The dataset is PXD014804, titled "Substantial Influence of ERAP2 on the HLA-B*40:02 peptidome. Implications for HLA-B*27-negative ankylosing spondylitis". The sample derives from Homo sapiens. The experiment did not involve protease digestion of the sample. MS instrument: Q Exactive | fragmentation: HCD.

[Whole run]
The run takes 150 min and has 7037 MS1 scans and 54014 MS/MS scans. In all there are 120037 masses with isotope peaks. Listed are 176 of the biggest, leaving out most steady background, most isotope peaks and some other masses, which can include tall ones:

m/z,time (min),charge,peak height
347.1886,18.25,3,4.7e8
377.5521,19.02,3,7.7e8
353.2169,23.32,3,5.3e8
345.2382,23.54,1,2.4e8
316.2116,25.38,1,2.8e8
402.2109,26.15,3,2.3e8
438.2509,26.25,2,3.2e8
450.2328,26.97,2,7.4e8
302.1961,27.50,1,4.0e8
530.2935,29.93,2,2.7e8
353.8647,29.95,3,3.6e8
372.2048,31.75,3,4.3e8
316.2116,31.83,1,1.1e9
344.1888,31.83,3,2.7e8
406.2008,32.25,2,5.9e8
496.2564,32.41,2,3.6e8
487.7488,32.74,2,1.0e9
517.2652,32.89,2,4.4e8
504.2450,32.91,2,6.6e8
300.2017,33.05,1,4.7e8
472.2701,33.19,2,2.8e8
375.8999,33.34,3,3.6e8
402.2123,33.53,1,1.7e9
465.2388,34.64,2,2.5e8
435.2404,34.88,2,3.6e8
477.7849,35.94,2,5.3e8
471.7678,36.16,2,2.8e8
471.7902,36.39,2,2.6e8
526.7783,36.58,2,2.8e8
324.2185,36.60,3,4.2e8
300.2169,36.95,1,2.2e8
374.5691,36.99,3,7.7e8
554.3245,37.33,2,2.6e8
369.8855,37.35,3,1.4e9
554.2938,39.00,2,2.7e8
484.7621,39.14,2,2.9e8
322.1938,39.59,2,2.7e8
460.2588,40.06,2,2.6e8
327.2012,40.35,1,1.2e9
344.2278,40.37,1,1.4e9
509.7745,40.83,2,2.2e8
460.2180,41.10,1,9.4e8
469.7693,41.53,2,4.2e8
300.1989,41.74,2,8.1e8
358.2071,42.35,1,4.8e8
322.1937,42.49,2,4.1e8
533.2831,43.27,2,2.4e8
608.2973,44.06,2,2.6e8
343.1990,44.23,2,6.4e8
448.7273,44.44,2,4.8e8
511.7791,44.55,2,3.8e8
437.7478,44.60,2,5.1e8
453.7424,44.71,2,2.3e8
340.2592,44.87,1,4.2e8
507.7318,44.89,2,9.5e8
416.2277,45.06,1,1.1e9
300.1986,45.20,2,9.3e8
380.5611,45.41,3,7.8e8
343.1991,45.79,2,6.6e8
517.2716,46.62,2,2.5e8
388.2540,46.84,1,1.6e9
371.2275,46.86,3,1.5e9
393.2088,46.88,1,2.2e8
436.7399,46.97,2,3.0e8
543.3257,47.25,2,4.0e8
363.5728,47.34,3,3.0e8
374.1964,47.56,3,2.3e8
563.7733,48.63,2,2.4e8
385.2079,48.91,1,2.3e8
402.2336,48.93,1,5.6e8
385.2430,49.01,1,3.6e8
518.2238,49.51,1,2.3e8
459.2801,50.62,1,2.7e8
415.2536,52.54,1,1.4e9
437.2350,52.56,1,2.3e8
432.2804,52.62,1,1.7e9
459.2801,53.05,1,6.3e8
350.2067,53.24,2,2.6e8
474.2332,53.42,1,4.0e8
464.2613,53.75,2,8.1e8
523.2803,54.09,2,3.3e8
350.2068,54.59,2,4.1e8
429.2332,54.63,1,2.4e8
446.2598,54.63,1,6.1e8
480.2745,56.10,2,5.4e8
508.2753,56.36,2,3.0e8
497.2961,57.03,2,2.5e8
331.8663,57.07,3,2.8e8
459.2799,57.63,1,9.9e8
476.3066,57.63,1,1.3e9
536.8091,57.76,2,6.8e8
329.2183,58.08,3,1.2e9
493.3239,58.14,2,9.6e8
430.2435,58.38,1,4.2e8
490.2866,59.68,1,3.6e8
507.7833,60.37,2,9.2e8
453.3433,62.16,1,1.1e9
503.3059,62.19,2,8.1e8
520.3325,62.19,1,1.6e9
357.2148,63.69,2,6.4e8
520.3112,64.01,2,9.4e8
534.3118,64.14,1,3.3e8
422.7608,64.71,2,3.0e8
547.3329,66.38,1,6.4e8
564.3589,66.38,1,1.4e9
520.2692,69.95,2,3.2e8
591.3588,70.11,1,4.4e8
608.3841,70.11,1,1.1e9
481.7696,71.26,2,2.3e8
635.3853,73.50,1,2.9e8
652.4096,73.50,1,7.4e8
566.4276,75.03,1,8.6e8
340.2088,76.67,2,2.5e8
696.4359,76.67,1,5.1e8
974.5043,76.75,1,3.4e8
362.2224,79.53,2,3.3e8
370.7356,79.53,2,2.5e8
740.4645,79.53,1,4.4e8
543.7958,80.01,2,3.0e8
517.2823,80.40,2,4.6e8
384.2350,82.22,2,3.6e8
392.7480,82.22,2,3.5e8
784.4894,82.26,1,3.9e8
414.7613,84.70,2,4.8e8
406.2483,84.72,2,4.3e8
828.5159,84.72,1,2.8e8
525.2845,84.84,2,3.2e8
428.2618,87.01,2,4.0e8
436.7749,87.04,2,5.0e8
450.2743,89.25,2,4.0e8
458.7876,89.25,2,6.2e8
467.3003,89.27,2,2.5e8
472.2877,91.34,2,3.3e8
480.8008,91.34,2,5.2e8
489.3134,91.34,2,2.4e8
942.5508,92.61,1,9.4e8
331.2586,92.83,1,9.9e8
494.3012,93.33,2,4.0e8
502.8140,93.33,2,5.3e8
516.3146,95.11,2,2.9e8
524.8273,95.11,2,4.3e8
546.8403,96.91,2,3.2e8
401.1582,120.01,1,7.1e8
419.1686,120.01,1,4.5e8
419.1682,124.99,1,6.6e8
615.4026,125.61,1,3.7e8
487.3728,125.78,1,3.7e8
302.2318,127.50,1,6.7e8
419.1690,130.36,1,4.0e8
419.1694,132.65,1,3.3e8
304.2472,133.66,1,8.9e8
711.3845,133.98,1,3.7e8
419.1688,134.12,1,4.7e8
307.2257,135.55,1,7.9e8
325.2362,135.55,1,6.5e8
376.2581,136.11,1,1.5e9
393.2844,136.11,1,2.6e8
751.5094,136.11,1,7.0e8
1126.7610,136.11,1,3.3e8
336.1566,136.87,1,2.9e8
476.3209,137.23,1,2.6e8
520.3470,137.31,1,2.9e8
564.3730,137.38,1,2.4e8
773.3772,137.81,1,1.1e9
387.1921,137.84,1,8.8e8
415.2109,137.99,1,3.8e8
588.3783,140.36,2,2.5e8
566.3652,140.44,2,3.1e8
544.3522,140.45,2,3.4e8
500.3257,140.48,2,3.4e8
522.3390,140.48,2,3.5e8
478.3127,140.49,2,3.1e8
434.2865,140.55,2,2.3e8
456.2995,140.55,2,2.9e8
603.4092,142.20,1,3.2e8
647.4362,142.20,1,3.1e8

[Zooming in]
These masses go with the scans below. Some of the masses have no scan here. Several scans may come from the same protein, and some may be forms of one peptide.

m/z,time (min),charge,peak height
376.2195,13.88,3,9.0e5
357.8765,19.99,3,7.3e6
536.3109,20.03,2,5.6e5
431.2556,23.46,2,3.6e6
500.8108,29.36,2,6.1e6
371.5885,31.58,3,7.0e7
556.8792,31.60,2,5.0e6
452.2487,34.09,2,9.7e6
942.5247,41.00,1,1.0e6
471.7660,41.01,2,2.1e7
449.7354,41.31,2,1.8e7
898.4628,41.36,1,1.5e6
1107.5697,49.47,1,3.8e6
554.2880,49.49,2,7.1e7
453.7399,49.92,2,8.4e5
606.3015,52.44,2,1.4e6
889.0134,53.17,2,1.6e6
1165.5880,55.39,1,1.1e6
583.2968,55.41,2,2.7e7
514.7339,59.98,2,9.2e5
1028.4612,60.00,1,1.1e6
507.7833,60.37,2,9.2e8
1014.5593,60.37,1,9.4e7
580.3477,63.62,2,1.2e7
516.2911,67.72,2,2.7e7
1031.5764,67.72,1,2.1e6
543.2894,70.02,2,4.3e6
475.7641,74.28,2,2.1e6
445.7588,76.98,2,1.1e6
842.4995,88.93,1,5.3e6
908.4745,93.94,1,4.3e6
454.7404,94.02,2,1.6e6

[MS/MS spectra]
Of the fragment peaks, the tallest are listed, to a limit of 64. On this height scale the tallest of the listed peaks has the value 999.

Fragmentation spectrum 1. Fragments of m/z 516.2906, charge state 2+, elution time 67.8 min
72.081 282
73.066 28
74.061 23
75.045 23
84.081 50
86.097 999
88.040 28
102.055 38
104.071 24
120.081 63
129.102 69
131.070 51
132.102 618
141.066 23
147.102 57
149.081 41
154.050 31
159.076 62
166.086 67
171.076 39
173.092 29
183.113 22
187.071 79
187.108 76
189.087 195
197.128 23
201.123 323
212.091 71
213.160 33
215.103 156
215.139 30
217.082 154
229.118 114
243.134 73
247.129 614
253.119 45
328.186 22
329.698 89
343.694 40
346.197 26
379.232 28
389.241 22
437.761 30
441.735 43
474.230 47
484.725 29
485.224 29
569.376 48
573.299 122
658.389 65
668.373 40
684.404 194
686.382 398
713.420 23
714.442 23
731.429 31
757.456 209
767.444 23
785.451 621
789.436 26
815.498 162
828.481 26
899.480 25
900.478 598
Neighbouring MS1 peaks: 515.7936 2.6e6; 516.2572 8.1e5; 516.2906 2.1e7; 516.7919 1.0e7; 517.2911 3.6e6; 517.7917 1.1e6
Peptide candidates:
#1 SETRVLVDI (firm)
Annotation: 72.081 is immonium V, 74.061 is immonium T, 86.097 is immonium L/I, 88.040 is immonium D, 102.055 is immonium E, 132.102 is y(1), 187.108 is int(VD-CO), 189.087 is a(2), 213.160 is int(VL), 215.103 is int(VD), 217.082 is b(2), 229.118 is y(2)-H2O, 247.129 is y(2), 328.186 is y(3)-H2O, 343.694 is b(6)++, 346.197 is y(3), 441.735 is b(8)-H2O++, 474.230 is b(4), 573.299 is b(5), 658.389 is a(6), 668.373 is b(6)-H2O, 686.382 is b(6), 757.456 is a(7), 767.444 is b(7)-H2O, 785.451 is b(7), 815.498 is y(7), 900.478 is b(8)

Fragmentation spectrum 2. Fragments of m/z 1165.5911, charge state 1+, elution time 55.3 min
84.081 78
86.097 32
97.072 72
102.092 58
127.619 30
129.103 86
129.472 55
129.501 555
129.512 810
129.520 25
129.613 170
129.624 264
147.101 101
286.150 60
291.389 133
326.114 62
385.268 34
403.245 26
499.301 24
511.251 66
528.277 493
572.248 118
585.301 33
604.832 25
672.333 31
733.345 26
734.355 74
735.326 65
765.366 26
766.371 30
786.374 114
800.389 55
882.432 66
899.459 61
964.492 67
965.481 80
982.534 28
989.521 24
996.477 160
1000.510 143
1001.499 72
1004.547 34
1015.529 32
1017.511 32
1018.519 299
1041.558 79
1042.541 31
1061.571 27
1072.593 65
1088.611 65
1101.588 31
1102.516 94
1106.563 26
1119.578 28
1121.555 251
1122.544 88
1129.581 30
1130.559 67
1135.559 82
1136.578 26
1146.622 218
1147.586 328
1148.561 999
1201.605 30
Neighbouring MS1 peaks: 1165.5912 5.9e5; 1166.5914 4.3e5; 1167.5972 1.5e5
Peptide candidates:
#1 REIEGSQVTF (firm)
Annotation: 86.097 is immonium L/I, 286.150 is b(2), 528.277 is b(4), 585.301 is b(5), 672.333 is b(6), 800.389 is b(7), 882.432 is b(8)-NH3, 899.459 is b(8), 1000.510 is b(9), 1147.586 is p-H2O, 1148.561 is p-NH3

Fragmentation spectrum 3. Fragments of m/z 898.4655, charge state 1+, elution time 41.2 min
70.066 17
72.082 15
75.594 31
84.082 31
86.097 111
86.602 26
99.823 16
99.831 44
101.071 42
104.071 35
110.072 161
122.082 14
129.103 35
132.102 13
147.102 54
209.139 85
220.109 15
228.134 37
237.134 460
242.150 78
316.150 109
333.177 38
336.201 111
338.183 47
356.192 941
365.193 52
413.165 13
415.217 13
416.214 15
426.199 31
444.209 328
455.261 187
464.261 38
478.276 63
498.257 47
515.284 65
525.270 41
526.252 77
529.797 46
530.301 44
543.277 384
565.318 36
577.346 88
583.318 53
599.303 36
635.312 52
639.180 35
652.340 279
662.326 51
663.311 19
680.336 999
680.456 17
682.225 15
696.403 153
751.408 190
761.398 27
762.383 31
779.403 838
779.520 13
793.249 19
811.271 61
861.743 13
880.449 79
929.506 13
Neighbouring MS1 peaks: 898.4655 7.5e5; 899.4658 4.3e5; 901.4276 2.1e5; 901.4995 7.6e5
Peptide candidates:
#1 SDIQVHVT (firm)
Annotation: 72.082 is immonium V, 86.097 is immonium L/I, 101.071 is immonium Q, 110.072 is immonium H, 209.139 is int(VH-CO), 228.134 is int(QV), 237.134 is int(VH), 242.150 is int(IQ), 316.150 is b(3), 336.201 is int(VHV), 338.183 is y(3)-H2O, 356.192 is y(3), 365.193 is int(QVH), 416.214 is a(4), 426.199 is b(4)-H2O, 444.209 is b(4), 455.261 is y(4), 464.261 is int(QVHV), 478.276 is int(IQVH), 515.284 is a(5), 525.270 is b(5)-H2O, 526.252 is b(5)-NH3, 543.277 is b(5), 583.318 is y(5), 652.340 is a(6), 662.326 is b(6)-H2O, 663.311 is b(6)-NH3, 680.336 is b(6), 696.403 is y(6), 751.408 is a(7), 761.398 is b(7)-H2O, 762.383 is b(7)-NH3, 779.403 is b(7), 880.449 is p-H2O

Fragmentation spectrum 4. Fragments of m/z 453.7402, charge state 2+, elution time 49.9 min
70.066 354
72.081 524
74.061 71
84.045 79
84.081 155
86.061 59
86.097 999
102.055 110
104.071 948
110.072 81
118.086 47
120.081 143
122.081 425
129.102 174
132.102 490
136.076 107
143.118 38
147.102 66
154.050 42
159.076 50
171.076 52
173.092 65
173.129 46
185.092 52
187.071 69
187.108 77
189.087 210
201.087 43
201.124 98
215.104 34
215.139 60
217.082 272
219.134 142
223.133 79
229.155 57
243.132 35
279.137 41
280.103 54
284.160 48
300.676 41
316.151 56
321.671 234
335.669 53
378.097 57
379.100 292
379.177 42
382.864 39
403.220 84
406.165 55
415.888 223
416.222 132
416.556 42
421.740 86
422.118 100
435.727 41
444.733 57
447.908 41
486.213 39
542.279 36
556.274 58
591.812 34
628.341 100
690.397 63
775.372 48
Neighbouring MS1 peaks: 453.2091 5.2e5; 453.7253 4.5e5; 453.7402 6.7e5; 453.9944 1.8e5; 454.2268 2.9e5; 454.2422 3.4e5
Peptide candidates:
#1 SEARAIM[Oxidation]L (tentative)
Annotation: 84.045 is immonium E-H2O, 86.097 is immonium L/I, 102.055 is immonium E, 132.102 is y(1), 189.087 is a(2), 215.139 is y(2)-CH4SO, 217.082 is b(2), 279.137 is y(2), 421.740 is p-CH4SO++, 444.733 is p-H2O++, 628.341 is b(6), 690.397 is y(6), 775.372 is b(7)

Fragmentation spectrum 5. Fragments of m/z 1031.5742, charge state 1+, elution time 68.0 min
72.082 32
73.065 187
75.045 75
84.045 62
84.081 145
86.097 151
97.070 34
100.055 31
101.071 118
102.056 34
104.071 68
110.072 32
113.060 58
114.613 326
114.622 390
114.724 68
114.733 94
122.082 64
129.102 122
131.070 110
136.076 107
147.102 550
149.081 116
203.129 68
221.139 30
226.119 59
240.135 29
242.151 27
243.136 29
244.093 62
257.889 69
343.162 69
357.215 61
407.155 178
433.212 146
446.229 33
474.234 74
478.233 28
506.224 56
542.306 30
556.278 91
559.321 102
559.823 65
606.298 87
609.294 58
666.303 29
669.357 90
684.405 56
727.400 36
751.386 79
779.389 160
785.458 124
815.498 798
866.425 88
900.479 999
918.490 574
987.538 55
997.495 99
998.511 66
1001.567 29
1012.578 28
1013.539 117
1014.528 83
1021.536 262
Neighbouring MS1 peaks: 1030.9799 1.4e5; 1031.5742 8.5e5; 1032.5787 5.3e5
Same neutral mass as scan 1, at another charge and at about the same time. Recurring here: that scan's b(4), b(7), b(8) and y(7).
Peptide candidates:
#1 SETRVLVDI (firm)
Annotation: 72.082 is immonium V, 84.045 is immonium E-H2O, 86.097 is immonium L/I, 102.056 is immonium E, 474.234 is b(4), 556.278 is b(5)-NH3, 669.357 is b(6)-NH3, 785.458 is b(7), 815.498 is y(7), 900.479 is b(8), 1014.528 is p-NH3

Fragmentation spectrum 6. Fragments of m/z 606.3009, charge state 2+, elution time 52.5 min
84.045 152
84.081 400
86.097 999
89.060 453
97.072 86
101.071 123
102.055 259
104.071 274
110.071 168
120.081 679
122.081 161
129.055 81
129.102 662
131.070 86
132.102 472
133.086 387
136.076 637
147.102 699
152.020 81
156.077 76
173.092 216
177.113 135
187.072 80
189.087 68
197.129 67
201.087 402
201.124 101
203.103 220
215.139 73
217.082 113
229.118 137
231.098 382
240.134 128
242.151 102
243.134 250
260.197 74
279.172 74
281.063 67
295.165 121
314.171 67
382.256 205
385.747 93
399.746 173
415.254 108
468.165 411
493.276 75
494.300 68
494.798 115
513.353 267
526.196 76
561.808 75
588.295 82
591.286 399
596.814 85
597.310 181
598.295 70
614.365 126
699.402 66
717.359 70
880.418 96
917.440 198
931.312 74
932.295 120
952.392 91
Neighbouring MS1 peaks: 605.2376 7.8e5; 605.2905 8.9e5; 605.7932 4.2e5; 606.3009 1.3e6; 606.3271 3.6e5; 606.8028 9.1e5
Peptide candidates:
#1 AELQEKM[Oxidation]AYL (good)
Annotation: 84.045 is immonium E-H2O, 84.081 is immonium K-NH3, 86.097 is immonium L/I, 101.071 is immonium Q, 102.055 is immonium E, 132.102 is y(1), 136.076 is immonium Y, 173.092 is a(2), 201.087 is b(2), 295.165 is y(2), 314.171 is b(3), 880.418 is y(7)-H2O, 917.440 is b(8)

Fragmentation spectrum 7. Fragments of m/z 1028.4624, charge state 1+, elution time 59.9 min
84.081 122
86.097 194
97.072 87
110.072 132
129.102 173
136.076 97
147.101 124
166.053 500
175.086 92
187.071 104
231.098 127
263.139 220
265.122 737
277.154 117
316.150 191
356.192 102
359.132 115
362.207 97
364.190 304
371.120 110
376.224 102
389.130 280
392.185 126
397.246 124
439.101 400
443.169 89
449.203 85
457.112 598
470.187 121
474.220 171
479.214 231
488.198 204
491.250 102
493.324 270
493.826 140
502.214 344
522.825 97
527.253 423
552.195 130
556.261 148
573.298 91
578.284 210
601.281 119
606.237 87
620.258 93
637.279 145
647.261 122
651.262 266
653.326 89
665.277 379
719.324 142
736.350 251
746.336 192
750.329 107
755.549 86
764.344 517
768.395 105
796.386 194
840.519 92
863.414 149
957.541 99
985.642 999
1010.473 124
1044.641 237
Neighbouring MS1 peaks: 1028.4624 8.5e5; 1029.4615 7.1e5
Peptide candidates:
#1 GESDIYVVM[Oxidation] (firm)
Annotation: 86.097 is immonium L/I, 136.076 is immonium Y, 166.053 is y(1), 187.071 is b(2), 265.122 is y(2), 316.150 is int(SDI), 362.207 is int(YVV), 364.190 is y(3), 371.120 is b(4)-H2O, 376.224 is int(IYV), 389.130 is b(4), 474.220 is a(5), 479.214 is int(SDIY), 491.250 is int(DIYV), 502.214 is b(5), 527.253 is y(4), 637.279 is a(6), 647.261 is b(6)-H2O, 665.277 is b(6), 736.350 is a(7), 746.336 is b(7)-H2O, 764.344 is b(7), 863.414 is b(8)

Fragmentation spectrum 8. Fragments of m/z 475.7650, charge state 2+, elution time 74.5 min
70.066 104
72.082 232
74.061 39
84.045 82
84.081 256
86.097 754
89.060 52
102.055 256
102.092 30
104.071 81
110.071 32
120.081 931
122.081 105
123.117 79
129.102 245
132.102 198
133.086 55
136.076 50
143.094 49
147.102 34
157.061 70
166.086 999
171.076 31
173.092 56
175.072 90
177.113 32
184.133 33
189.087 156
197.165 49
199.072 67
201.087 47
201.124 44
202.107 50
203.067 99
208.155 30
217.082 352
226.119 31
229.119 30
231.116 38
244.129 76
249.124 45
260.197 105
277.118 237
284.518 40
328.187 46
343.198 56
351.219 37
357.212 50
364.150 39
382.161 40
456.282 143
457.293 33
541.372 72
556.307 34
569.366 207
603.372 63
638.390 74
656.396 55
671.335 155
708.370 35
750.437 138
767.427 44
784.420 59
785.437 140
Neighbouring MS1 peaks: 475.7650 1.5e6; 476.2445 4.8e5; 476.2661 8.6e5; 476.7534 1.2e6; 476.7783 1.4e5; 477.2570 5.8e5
Peptide candidates:
#1 KDVLISEF (firm)
Annotation: 72.082 is immonium V, 84.045 is immonium E-H2O, 84.081 is immonium K-NH3, 86.097 is immonium L/I, 102.055 is immonium E, 120.081 is immonium F, 166.086 is y(1), 189.087 is int(SE-CO), 199.072 is int(SE-H2O), 201.124 is int(IS), 217.082 is int(SE), 226.119 is b(2)-H2O, 244.129 is b(2), 277.118 is y(2)-H2O, 328.187 is int(DVL), 343.198 is b(3), 364.150 is y(3)-H2O, 382.161 is y(3), 456.282 is b(4), 541.372 is a(5), 569.366 is b(5), 638.390 is b(6)-H2O, 656.396 is b(6), 767.427 is b(7)-H2O, 785.437 is b(7)

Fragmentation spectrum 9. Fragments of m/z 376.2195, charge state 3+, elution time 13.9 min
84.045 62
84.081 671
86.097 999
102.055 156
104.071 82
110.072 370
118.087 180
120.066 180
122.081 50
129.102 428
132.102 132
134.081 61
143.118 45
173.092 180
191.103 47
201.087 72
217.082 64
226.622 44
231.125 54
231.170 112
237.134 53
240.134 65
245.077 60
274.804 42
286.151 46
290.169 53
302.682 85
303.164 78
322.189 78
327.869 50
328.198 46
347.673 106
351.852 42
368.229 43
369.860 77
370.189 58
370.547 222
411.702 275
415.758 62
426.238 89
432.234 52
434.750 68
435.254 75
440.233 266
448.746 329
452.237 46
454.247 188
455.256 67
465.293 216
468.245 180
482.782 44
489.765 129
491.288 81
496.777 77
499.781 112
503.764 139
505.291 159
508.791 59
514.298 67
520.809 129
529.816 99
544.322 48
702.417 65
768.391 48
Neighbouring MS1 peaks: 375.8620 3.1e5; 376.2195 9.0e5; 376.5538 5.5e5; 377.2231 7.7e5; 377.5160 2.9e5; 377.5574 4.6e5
Peptide candidates:
#1 KEKHHVHLV (firm)
Annotation: 84.045 is immonium E-H2O, 84.081 is immonium K-NH3, 86.097 is immonium L/I, 102.055 is immonium E, 110.072 is immonium H, 118.087 is y(1), 231.170 is y(2), 240.134 is b(2)-H2O, 302.682 is y(5)++, 368.229 is y(3), 370.547 is p-NH3+++, 440.233 is b(7)-NH3++, 448.746 is b(7)++, 496.777 is b(8)-NH3++, 499.781 is y(8)++, 505.291 is b(8)++

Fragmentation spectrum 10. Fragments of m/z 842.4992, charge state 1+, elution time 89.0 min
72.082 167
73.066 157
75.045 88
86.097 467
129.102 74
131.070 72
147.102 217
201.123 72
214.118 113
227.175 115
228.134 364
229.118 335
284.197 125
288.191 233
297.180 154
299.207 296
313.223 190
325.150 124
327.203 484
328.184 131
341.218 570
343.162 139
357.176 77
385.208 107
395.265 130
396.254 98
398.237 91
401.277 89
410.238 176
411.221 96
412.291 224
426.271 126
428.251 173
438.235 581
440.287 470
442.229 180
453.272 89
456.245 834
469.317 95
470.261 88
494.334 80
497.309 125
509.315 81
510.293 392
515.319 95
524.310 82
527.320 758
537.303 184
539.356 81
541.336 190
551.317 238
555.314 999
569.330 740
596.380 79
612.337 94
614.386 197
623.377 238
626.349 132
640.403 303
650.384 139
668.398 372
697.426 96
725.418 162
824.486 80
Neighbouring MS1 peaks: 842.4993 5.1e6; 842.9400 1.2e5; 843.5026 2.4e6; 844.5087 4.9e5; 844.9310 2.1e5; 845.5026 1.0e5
Peptide candidates:
#1 VEVGGLLGV (firm)
Annotation: 72.082 is immonium V, 86.097 is immonium L/I, 201.123 is a(2), 214.118 is int(VGG), 228.134 is int(GGL), 229.118 is b(2), 284.197 is int(GLL), 288.191 is y(3), 327.203 is int(VGGL), 328.184 is b(3), 341.218 is int(GGLL), 343.162 is int(EVGG), 385.208 is b(4), 401.277 is y(4), 442.229 is b(5), 515.319 is y(6), 527.320 is a(6), 537.303 is b(6)-H2O, 555.314 is b(6), 614.386 is y(7), 640.403 is a(7), 650.384 is b(7)-H2O, 668.398 is b(7), 697.426 is a(8), 725.418 is b(8), 824.486 is p-H2O

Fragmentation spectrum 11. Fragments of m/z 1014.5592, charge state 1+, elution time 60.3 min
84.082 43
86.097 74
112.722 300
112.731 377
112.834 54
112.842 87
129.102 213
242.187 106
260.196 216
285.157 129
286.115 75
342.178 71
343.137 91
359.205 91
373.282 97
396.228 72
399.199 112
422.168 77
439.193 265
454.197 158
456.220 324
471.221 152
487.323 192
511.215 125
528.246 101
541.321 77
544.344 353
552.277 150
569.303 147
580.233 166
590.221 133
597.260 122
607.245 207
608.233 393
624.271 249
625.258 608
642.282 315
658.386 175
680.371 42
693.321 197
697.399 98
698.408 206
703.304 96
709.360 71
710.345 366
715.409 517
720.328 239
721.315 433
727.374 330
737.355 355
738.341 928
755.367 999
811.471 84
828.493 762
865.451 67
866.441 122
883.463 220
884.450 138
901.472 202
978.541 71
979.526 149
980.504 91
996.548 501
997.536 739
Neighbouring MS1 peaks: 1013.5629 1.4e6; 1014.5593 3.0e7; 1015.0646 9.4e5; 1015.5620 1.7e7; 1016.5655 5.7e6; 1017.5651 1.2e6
Peptide candidates:
#1 GELGNGNIKL (firm)
Annotation: 84.082 is immonium K-NH3, 86.097 is immonium L/I, 242.187 is y(2)-H2O, 260.196 is y(2), 285.157 is int(LGN), 286.115 is int(NGN), 342.178 is int(LGNG), 343.137 is int(GNGN), 373.282 is y(3), 399.199 is int(NGNI), 454.197 is b(5)-NH3, 471.221 is b(5), 487.323 is y(4), 511.215 is b(6)-NH3, 528.246 is b(6), 544.344 is y(5), 624.271 is b(7)-H2O, 625.258 is b(7)-NH3, 642.282 is b(7), 658.386 is y(6), 715.409 is y(7), 727.374 is a(8), 737.355 is b(8)-H2O, 738.341 is b(8)-NH3, 755.367 is b(8), 811.471 is y(8)-NH3, 828.493 is y(8), 865.451 is b(9)-H2O, 866.441 is b(9)-NH3, 883.463 is b(9), 996.548 is p-H2O, 997.536 is p-NH3

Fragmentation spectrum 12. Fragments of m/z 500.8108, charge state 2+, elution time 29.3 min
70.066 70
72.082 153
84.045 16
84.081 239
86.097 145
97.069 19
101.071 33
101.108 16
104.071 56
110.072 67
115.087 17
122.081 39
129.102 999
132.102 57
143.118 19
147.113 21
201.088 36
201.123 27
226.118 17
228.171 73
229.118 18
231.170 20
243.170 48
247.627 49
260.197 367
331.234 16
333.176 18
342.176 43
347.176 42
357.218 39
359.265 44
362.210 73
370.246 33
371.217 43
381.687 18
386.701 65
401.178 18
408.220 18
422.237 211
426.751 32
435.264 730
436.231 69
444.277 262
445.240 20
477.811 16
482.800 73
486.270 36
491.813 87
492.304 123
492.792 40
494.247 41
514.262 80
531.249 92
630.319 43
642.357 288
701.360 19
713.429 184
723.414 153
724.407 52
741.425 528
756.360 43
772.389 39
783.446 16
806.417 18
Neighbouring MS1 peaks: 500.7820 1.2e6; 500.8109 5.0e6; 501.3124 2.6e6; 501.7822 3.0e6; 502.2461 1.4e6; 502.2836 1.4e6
Peptide candidates:
#1 DLREKVIK (speculative)
#2 SLRDLGVKI (speculative)
Another sequence also explains some of the peaks.
Annotation for the leading candidate: 72.082 is immonium V, 84.045 is immonium E-H2O, 84.081 is immonium K-NH3, 86.097 is immonium L/I, 101.108 is immonium K, 129.102 is y(1)-H2O, 147.113 is y(1), 201.123 is a(2), 229.118 is b(2), 243.170 is y(2)-NH3, 260.197 is y(2), 359.265 is y(3), 362.210 is b(6)-H2O++, 371.217 is b(6)++, 486.270 is a(4), 514.262 is b(4), 642.357 is b(5), 713.429 is a(6), 723.414 is b(6)-H2O, 741.425 is b(6)

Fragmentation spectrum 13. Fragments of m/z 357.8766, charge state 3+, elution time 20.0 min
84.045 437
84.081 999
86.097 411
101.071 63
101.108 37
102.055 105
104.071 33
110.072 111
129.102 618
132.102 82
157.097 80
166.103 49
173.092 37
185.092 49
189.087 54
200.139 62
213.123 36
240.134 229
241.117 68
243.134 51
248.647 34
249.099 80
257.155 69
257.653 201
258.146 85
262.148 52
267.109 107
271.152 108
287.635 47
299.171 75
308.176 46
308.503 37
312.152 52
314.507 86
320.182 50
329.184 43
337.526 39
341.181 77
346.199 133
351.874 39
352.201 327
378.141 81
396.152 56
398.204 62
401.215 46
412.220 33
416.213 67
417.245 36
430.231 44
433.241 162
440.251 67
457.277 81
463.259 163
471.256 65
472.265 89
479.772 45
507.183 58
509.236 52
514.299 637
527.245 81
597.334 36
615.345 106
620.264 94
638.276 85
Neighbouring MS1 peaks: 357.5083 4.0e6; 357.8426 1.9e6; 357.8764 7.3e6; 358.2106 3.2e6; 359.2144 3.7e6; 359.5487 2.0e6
Peptide candidates:
#1 KEAKTPREL (firm)
Annotation: 84.045 is immonium E-H2O, 84.081 is immonium K-NH3, 86.097 is immonium L/I, 101.108 is a(1), 102.055 is immonium E, 132.102 is y(1), 200.139 is int(AK), 240.134 is b(2)-H2O, 241.117 is b(2)-NH3, 243.134 is y(2)-H2O, 248.647 is y(4)-H2O++, 257.653 is y(4)++, 258.146 is b(2), 271.152 is b(5)-NH3++, 299.171 is y(5)-H2O++, 308.176 is y(5)++, 312.152 is b(3)-NH3, 329.184 is b(3), 351.874 is p-H2O+++, 352.201 is p-NH3+++, 417.245 is y(3), 430.231 is int(EAKT), 440.251 is b(4)-NH3, 457.277 is b(4), 463.259 is y(8)-H2O++, 472.265 is y(8)++, 514.299 is y(4), 597.334 is y(5)-H2O, 615.345 is y(5)

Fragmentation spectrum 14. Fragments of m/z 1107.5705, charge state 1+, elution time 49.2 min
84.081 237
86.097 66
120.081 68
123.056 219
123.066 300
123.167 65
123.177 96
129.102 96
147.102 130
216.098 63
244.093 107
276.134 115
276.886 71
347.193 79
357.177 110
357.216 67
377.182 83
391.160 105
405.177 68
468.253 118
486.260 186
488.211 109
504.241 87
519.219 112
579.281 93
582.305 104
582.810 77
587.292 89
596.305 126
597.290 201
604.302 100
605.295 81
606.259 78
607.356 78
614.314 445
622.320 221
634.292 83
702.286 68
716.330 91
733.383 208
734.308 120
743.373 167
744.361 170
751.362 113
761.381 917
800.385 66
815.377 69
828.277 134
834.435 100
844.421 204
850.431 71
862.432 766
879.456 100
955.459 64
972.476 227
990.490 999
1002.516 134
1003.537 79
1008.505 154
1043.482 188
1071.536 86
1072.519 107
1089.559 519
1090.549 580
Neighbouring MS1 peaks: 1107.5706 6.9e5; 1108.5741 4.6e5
Peptide candidates:
#1 KEVEQFTQV (firm)
Annotation: 84.081 is immonium K-NH3, 120.081 is immonium F, 276.134 is int(QF), 347.193 is y(3), 357.177 is int(VEQ), 357.216 is b(3), 377.182 is int(QFT), 405.177 is int(EQF), 486.260 is b(4), 596.305 is b(5)-H2O, 597.290 is b(5)-NH3, 605.295 is y(5)-NH3, 614.314 is b(5), 622.320 is y(5), 743.373 is b(6)-H2O, 744.361 is b(6)-NH3, 751.362 is y(6), 761.381 is b(6), 834.435 is a(7), 844.421 is b(7)-H2O, 850.431 is y(7), 862.432 is b(7), 972.476 is b(8)-H2O, 990.490 is b(8), 1089.559 is p-H2O, 1090.549 is p-NH3

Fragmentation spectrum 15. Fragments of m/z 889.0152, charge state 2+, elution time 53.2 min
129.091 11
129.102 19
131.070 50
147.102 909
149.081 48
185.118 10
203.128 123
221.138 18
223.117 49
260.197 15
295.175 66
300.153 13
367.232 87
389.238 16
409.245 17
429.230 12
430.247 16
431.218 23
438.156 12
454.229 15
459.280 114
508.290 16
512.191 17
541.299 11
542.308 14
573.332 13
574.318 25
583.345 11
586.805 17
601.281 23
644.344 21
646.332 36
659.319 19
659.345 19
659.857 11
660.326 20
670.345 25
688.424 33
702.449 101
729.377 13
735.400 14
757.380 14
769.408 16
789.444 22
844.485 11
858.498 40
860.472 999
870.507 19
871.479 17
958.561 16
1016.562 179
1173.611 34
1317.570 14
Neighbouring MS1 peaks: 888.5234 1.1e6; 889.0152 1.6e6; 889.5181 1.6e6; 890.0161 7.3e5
Peptide candidates: unidentified

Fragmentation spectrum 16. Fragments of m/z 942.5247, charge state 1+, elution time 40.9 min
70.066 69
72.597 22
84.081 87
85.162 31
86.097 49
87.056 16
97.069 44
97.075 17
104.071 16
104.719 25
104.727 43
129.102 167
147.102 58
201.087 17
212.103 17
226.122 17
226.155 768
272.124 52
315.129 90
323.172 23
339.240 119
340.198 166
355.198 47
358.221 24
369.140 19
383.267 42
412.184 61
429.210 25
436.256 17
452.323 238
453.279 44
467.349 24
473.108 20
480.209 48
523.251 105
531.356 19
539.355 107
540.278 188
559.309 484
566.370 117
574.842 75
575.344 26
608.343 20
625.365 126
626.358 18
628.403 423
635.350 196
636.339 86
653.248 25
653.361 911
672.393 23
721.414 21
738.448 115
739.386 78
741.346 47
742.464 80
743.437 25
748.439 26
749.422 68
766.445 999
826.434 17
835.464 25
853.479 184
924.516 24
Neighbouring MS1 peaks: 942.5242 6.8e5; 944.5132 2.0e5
Peptide candidates:
#1 AENPKLISA (firm)
Annotation: 70.066 is immonium P, 84.081 is immonium K-NH3, 86.097 is immonium L/I, 87.056 is immonium N, 201.087 is b(2), 212.103 is int(NP), 226.155 is int(PK), 315.129 is b(3), 339.240 is int(PKL), 340.198 is int(NPK), 412.184 is b(4), 452.323 is int(PKLI), 453.279 is int(NPKL), 523.251 is b(5)-NH3, 531.356 is y(5), 539.355 is int(PKLIS), 540.278 is b(5), 625.365 is a(6), 628.403 is y(6), 635.350 is b(6)-H2O, 636.339 is b(6)-NH3, 653.361 is b(6), 738.448 is a(7), 748.439 is b(7)-H2O, 749.422 is b(7)-NH3, 766.445 is b(7), 835.464 is b(8)-H2O, 853.479 is b(8), 924.516 is p-H2O

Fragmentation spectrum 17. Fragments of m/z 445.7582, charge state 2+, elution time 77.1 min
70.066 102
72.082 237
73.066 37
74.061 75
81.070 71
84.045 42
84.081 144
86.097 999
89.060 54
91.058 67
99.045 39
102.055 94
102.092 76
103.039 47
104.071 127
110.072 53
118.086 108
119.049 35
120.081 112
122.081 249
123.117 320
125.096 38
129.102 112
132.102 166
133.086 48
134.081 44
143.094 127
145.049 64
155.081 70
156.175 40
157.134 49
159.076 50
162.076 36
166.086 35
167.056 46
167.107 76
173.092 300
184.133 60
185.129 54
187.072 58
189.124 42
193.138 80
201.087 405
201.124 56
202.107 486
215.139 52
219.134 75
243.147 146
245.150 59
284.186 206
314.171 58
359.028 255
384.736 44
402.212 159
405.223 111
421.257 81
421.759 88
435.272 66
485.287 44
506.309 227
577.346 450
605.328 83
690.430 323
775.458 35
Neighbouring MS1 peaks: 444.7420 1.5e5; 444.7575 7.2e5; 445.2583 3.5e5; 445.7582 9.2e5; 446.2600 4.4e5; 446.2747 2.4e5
Peptide candidates:
#1 AEIAALRF (firm)
Annotation: 84.045 is immonium E-H2O, 86.097 is immonium L/I, 102.055 is immonium E, 120.081 is immonium F, 166.086 is y(1), 173.092 is a(2), 201.087 is b(2), 314.171 is b(3), 435.272 is y(3), 506.309 is y(4), 577.346 is y(5), 690.430 is y(6)

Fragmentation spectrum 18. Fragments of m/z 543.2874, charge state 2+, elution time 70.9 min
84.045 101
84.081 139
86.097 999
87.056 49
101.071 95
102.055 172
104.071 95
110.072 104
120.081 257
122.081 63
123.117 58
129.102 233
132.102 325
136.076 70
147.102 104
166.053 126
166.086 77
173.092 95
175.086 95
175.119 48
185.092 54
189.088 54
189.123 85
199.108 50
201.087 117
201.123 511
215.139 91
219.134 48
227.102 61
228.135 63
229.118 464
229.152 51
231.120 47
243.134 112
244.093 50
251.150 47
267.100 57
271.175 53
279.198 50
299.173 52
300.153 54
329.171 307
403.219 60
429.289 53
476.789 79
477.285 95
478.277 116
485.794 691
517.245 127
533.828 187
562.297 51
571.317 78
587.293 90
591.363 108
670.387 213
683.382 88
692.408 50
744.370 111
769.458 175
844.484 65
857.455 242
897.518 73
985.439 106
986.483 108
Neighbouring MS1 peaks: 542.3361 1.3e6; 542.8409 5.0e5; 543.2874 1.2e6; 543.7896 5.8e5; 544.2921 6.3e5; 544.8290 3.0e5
Peptide candidates:
#1 VELNIHLTM[Oxidation] (firm)
Annotation: 84.045 is immonium E-H2O, 86.097 is immonium L/I, 87.056 is immonium N, 102.055 is immonium E, 110.072 is immonium H, 166.053 is y(1), 201.123 is a(2), 229.118 is b(2), 267.100 is y(2), 478.277 is int(LNIH), 517.245 is y(4), 744.370 is y(6), 857.455 is y(7)

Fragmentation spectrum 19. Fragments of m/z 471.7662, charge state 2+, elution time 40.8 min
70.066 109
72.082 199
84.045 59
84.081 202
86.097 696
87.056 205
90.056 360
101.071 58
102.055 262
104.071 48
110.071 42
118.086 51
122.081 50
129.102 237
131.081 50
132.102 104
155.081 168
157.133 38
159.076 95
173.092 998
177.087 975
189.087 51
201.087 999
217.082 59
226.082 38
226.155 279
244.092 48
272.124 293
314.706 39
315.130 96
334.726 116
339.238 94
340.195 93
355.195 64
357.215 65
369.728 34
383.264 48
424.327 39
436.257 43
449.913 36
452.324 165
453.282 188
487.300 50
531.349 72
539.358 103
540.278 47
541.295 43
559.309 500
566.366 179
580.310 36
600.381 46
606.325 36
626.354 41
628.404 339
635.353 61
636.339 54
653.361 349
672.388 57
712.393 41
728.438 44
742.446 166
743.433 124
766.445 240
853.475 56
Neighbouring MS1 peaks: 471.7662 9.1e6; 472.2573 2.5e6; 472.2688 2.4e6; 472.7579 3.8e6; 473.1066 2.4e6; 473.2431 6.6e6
Same neutral mass as scan 16, at another charge and at about the same time. Recurring here: that scan's b(2), b(3), b(5), b(6), b(7), b(8), y(5) and y(6).
Peptide candidates:
#1 AENPKLISA (firm)
Annotation: 70.066 is immonium P, 84.045 is immonium E-H2O, 84.081 is immonium K-NH3, 86.097 is immonium L/I, 87.056 is immonium N, 90.056 is y(1), 102.055 is immonium E, 159.076 is y(2)-H2O, 173.092 is a(2), 177.087 is y(2), 201.087 is b(2), 226.082 is int(EN-H2O), 226.155 is int(PK), 244.092 is int(EN), 314.706 is y(6)++, 315.130 is b(3), 339.238 is int(PKL), 340.195 is int(NPK), 452.324 is int(PKLI), 453.282 is int(NPKL), 531.349 is y(5), 539.358 is int(PKLIS), 540.278 is b(5), 628.404 is y(6), 635.353 is b(6)-H2O, 636.339 is b(6)-NH3, 653.361 is b(6), 742.446 is y(7), 766.445 is b(7), 853.475 is b(8)

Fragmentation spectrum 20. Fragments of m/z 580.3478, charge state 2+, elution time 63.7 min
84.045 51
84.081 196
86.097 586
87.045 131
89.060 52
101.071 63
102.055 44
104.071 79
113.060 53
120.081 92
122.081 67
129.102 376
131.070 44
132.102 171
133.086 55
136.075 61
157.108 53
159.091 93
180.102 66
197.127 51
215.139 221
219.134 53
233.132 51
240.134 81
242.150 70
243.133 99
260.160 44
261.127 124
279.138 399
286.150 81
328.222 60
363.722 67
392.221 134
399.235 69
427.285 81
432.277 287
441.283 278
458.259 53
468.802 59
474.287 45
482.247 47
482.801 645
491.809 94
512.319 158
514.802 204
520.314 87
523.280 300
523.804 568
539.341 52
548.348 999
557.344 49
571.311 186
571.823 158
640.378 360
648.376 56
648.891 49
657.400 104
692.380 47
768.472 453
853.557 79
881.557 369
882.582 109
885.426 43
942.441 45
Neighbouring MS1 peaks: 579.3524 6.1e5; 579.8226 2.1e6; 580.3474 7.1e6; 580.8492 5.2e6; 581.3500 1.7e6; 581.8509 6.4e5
Peptide candidates:
#1 REIIQKLM[Oxidation]L (firm)
Annotation: 84.045 is immonium E-H2O, 84.081 is immonium K-NH3, 86.097 is immonium L/I, 101.071 is immonium Q, 102.055 is immonium E, 132.102 is y(1), 215.139 is y(2)-CH4SO, 261.127 is y(2)-H2O, 279.138 is y(2), 286.150 is b(2), 328.222 is y(3)-CH4SO, 392.221 is y(3), 399.235 is b(3), 432.277 is b(7)-H2O++, 441.283 is b(7)++, 512.319 is b(4), 514.802 is b(8)++, 520.314 is y(4), 548.348 is p-CH4SO++, 640.378 is b(5), 648.376 is y(5), 768.472 is b(6), 853.557 is a(7), 881.557 is b(7)

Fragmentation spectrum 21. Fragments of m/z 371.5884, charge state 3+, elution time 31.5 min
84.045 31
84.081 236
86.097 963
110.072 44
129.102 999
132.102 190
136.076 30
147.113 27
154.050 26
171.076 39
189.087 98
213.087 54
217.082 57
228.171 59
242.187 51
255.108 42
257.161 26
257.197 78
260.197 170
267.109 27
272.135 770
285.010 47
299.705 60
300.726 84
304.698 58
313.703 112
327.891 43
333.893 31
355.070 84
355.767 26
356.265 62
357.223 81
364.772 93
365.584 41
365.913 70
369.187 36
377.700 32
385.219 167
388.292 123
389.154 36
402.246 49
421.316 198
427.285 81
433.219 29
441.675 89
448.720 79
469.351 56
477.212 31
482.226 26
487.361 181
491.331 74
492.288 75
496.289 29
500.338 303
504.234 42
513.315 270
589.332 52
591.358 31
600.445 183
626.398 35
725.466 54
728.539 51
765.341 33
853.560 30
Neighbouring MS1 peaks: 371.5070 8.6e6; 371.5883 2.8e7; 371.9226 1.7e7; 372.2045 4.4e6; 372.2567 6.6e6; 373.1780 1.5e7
Peptide candidates:
#1 RDIKIVKKL (firm)
Annotation: 84.081 is immonium K-NH3, 86.097 is immonium L/I, 132.102 is y(1), 228.171 is int(VK), 242.187 is y(2)-H2O, 255.108 is b(2)-NH3, 257.161 is b(4)++, 257.197 is int(KK), 260.197 is y(2), 272.135 is b(2), 300.726 is y(5)++, 304.698 is b(5)-H2O++, 313.703 is b(5)++, 356.265 is int(VKK), 357.223 is a(3), 364.772 is y(6)++, 365.584 is p-H2O+++, 365.913 is p-NH3+++, 385.219 is b(3), 388.292 is y(3), 421.316 is y(7)++, 427.285 is b(7)++, 469.351 is y(4)-H2O, 487.361 is y(4), 491.331 is b(8)++, 496.289 is b(4)-NH3, 513.315 is b(4), 600.445 is y(5), 626.398 is b(5), 725.466 is b(6), 728.539 is y(6), 853.560 is b(7)

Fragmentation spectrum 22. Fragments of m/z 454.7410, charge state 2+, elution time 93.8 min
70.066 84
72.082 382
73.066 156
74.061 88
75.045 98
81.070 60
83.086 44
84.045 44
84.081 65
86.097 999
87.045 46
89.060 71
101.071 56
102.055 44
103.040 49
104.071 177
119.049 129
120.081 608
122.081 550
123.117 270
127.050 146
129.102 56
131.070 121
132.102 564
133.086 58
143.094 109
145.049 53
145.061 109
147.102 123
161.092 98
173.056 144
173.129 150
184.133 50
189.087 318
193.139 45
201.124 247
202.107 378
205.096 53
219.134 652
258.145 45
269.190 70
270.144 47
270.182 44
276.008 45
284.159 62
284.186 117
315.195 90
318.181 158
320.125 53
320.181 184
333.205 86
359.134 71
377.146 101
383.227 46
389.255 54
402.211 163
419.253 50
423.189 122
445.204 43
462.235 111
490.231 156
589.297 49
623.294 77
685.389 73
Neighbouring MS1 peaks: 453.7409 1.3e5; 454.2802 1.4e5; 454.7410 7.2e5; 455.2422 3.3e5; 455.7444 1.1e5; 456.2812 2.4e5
Peptide candidates:
#1 GDFGLVTSL (firm)
Annotation: 72.082 is immonium V, 74.061 is immonium T, 86.097 is immonium L/I, 120.081 is immonium F, 132.102 is y(1), 145.061 is a(2), 161.092 is int(TS-CO), 173.056 is b(2), 189.087 is int(TS), 201.124 is y(2)-H2O, 205.096 is int(FG), 219.134 is y(2), 270.182 is int(GLV), 318.181 is int(FGL), 320.125 is b(3), 320.181 is y(3), 359.134 is b(4)-H2O, 377.146 is b(4), 419.253 is y(4), 462.235 is a(5), 490.231 is b(5), 589.297 is b(6)

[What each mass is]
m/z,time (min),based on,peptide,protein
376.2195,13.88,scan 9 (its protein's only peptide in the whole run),KEKHHVHLV,C1orf216 (rests on one peptide)
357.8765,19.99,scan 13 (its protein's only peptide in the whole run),KEAKTPREL,MAP1S (rests on one peptide)
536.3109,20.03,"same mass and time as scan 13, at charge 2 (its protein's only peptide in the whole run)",KEAKTPREL,MAP1S (rests on one peptide)
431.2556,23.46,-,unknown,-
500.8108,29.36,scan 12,DLREKVIK (only a guess),-
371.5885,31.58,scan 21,RDIKIVKKL,CCT4
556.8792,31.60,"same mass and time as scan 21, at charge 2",RDIKIVKKL,CCT4
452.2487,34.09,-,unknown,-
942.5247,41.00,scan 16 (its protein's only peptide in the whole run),AENPKLISA,DHX57 (rests on one peptide)
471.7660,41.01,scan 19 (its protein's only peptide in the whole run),AENPKLISA,DHX57 (rests on one peptide)
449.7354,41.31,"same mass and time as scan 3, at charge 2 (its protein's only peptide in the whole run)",SDIQVHVT,ZC3HC1 (rests on one peptide)
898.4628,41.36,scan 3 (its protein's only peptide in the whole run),SDIQVHVT,ZC3HC1 (rests on one peptide)
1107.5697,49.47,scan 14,KEVEQFTQV,NDUFB10
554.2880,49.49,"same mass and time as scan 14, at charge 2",KEVEQFTQV,NDUFB10
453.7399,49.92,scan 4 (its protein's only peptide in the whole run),SEARAIM[Oxidation]L (only a guess),"SLC5A6, if the peptide is right (rests on one peptide)"
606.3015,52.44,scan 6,AELQEKM[Oxidation]AYL,DDX11L8 (or a close relative)
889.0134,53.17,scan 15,unknown,-
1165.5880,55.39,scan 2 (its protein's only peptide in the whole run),REIEGSQVTF,CTBS (rests on one peptide)
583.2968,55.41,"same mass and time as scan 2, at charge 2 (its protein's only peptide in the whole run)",REIEGSQVTF,CTBS (rests on one peptide)
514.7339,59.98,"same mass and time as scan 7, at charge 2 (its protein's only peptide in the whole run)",GESDIYVVM[Oxidation],ACAD8 (rests on one peptide)
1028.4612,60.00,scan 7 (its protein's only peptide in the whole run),GESDIYVVM[Oxidation],ACAD8 (rests on one peptide)
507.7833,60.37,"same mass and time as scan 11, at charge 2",GELGNGNIKL,PCNA
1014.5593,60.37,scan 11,GELGNGNIKL,PCNA
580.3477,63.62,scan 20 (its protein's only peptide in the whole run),REIIQKLM[Oxidation]L,PLS3 (rests on one peptide)
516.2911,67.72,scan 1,SETRVLVDI,SQLE
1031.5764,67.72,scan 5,SETRVLVDI,SQLE
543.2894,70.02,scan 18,VELNIHLTM[Oxidation],GRK2 (or a close relative)
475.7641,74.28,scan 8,KDVLISEF,ILRUN
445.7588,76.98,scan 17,AEIAALRF,VPS33A
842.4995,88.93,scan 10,VEVGGLLGV,ILRUN
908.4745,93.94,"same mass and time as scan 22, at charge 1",GDFGLVTSL,EIF2AK2
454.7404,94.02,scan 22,GDFGLVTSL,EIF2AK2

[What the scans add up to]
- Scans 8 and 10: 2 peptides of Protein ILRUN (ILRUN, Q9H6K1). These scans cover residues 24-31 and 179-187 of its 298 residues.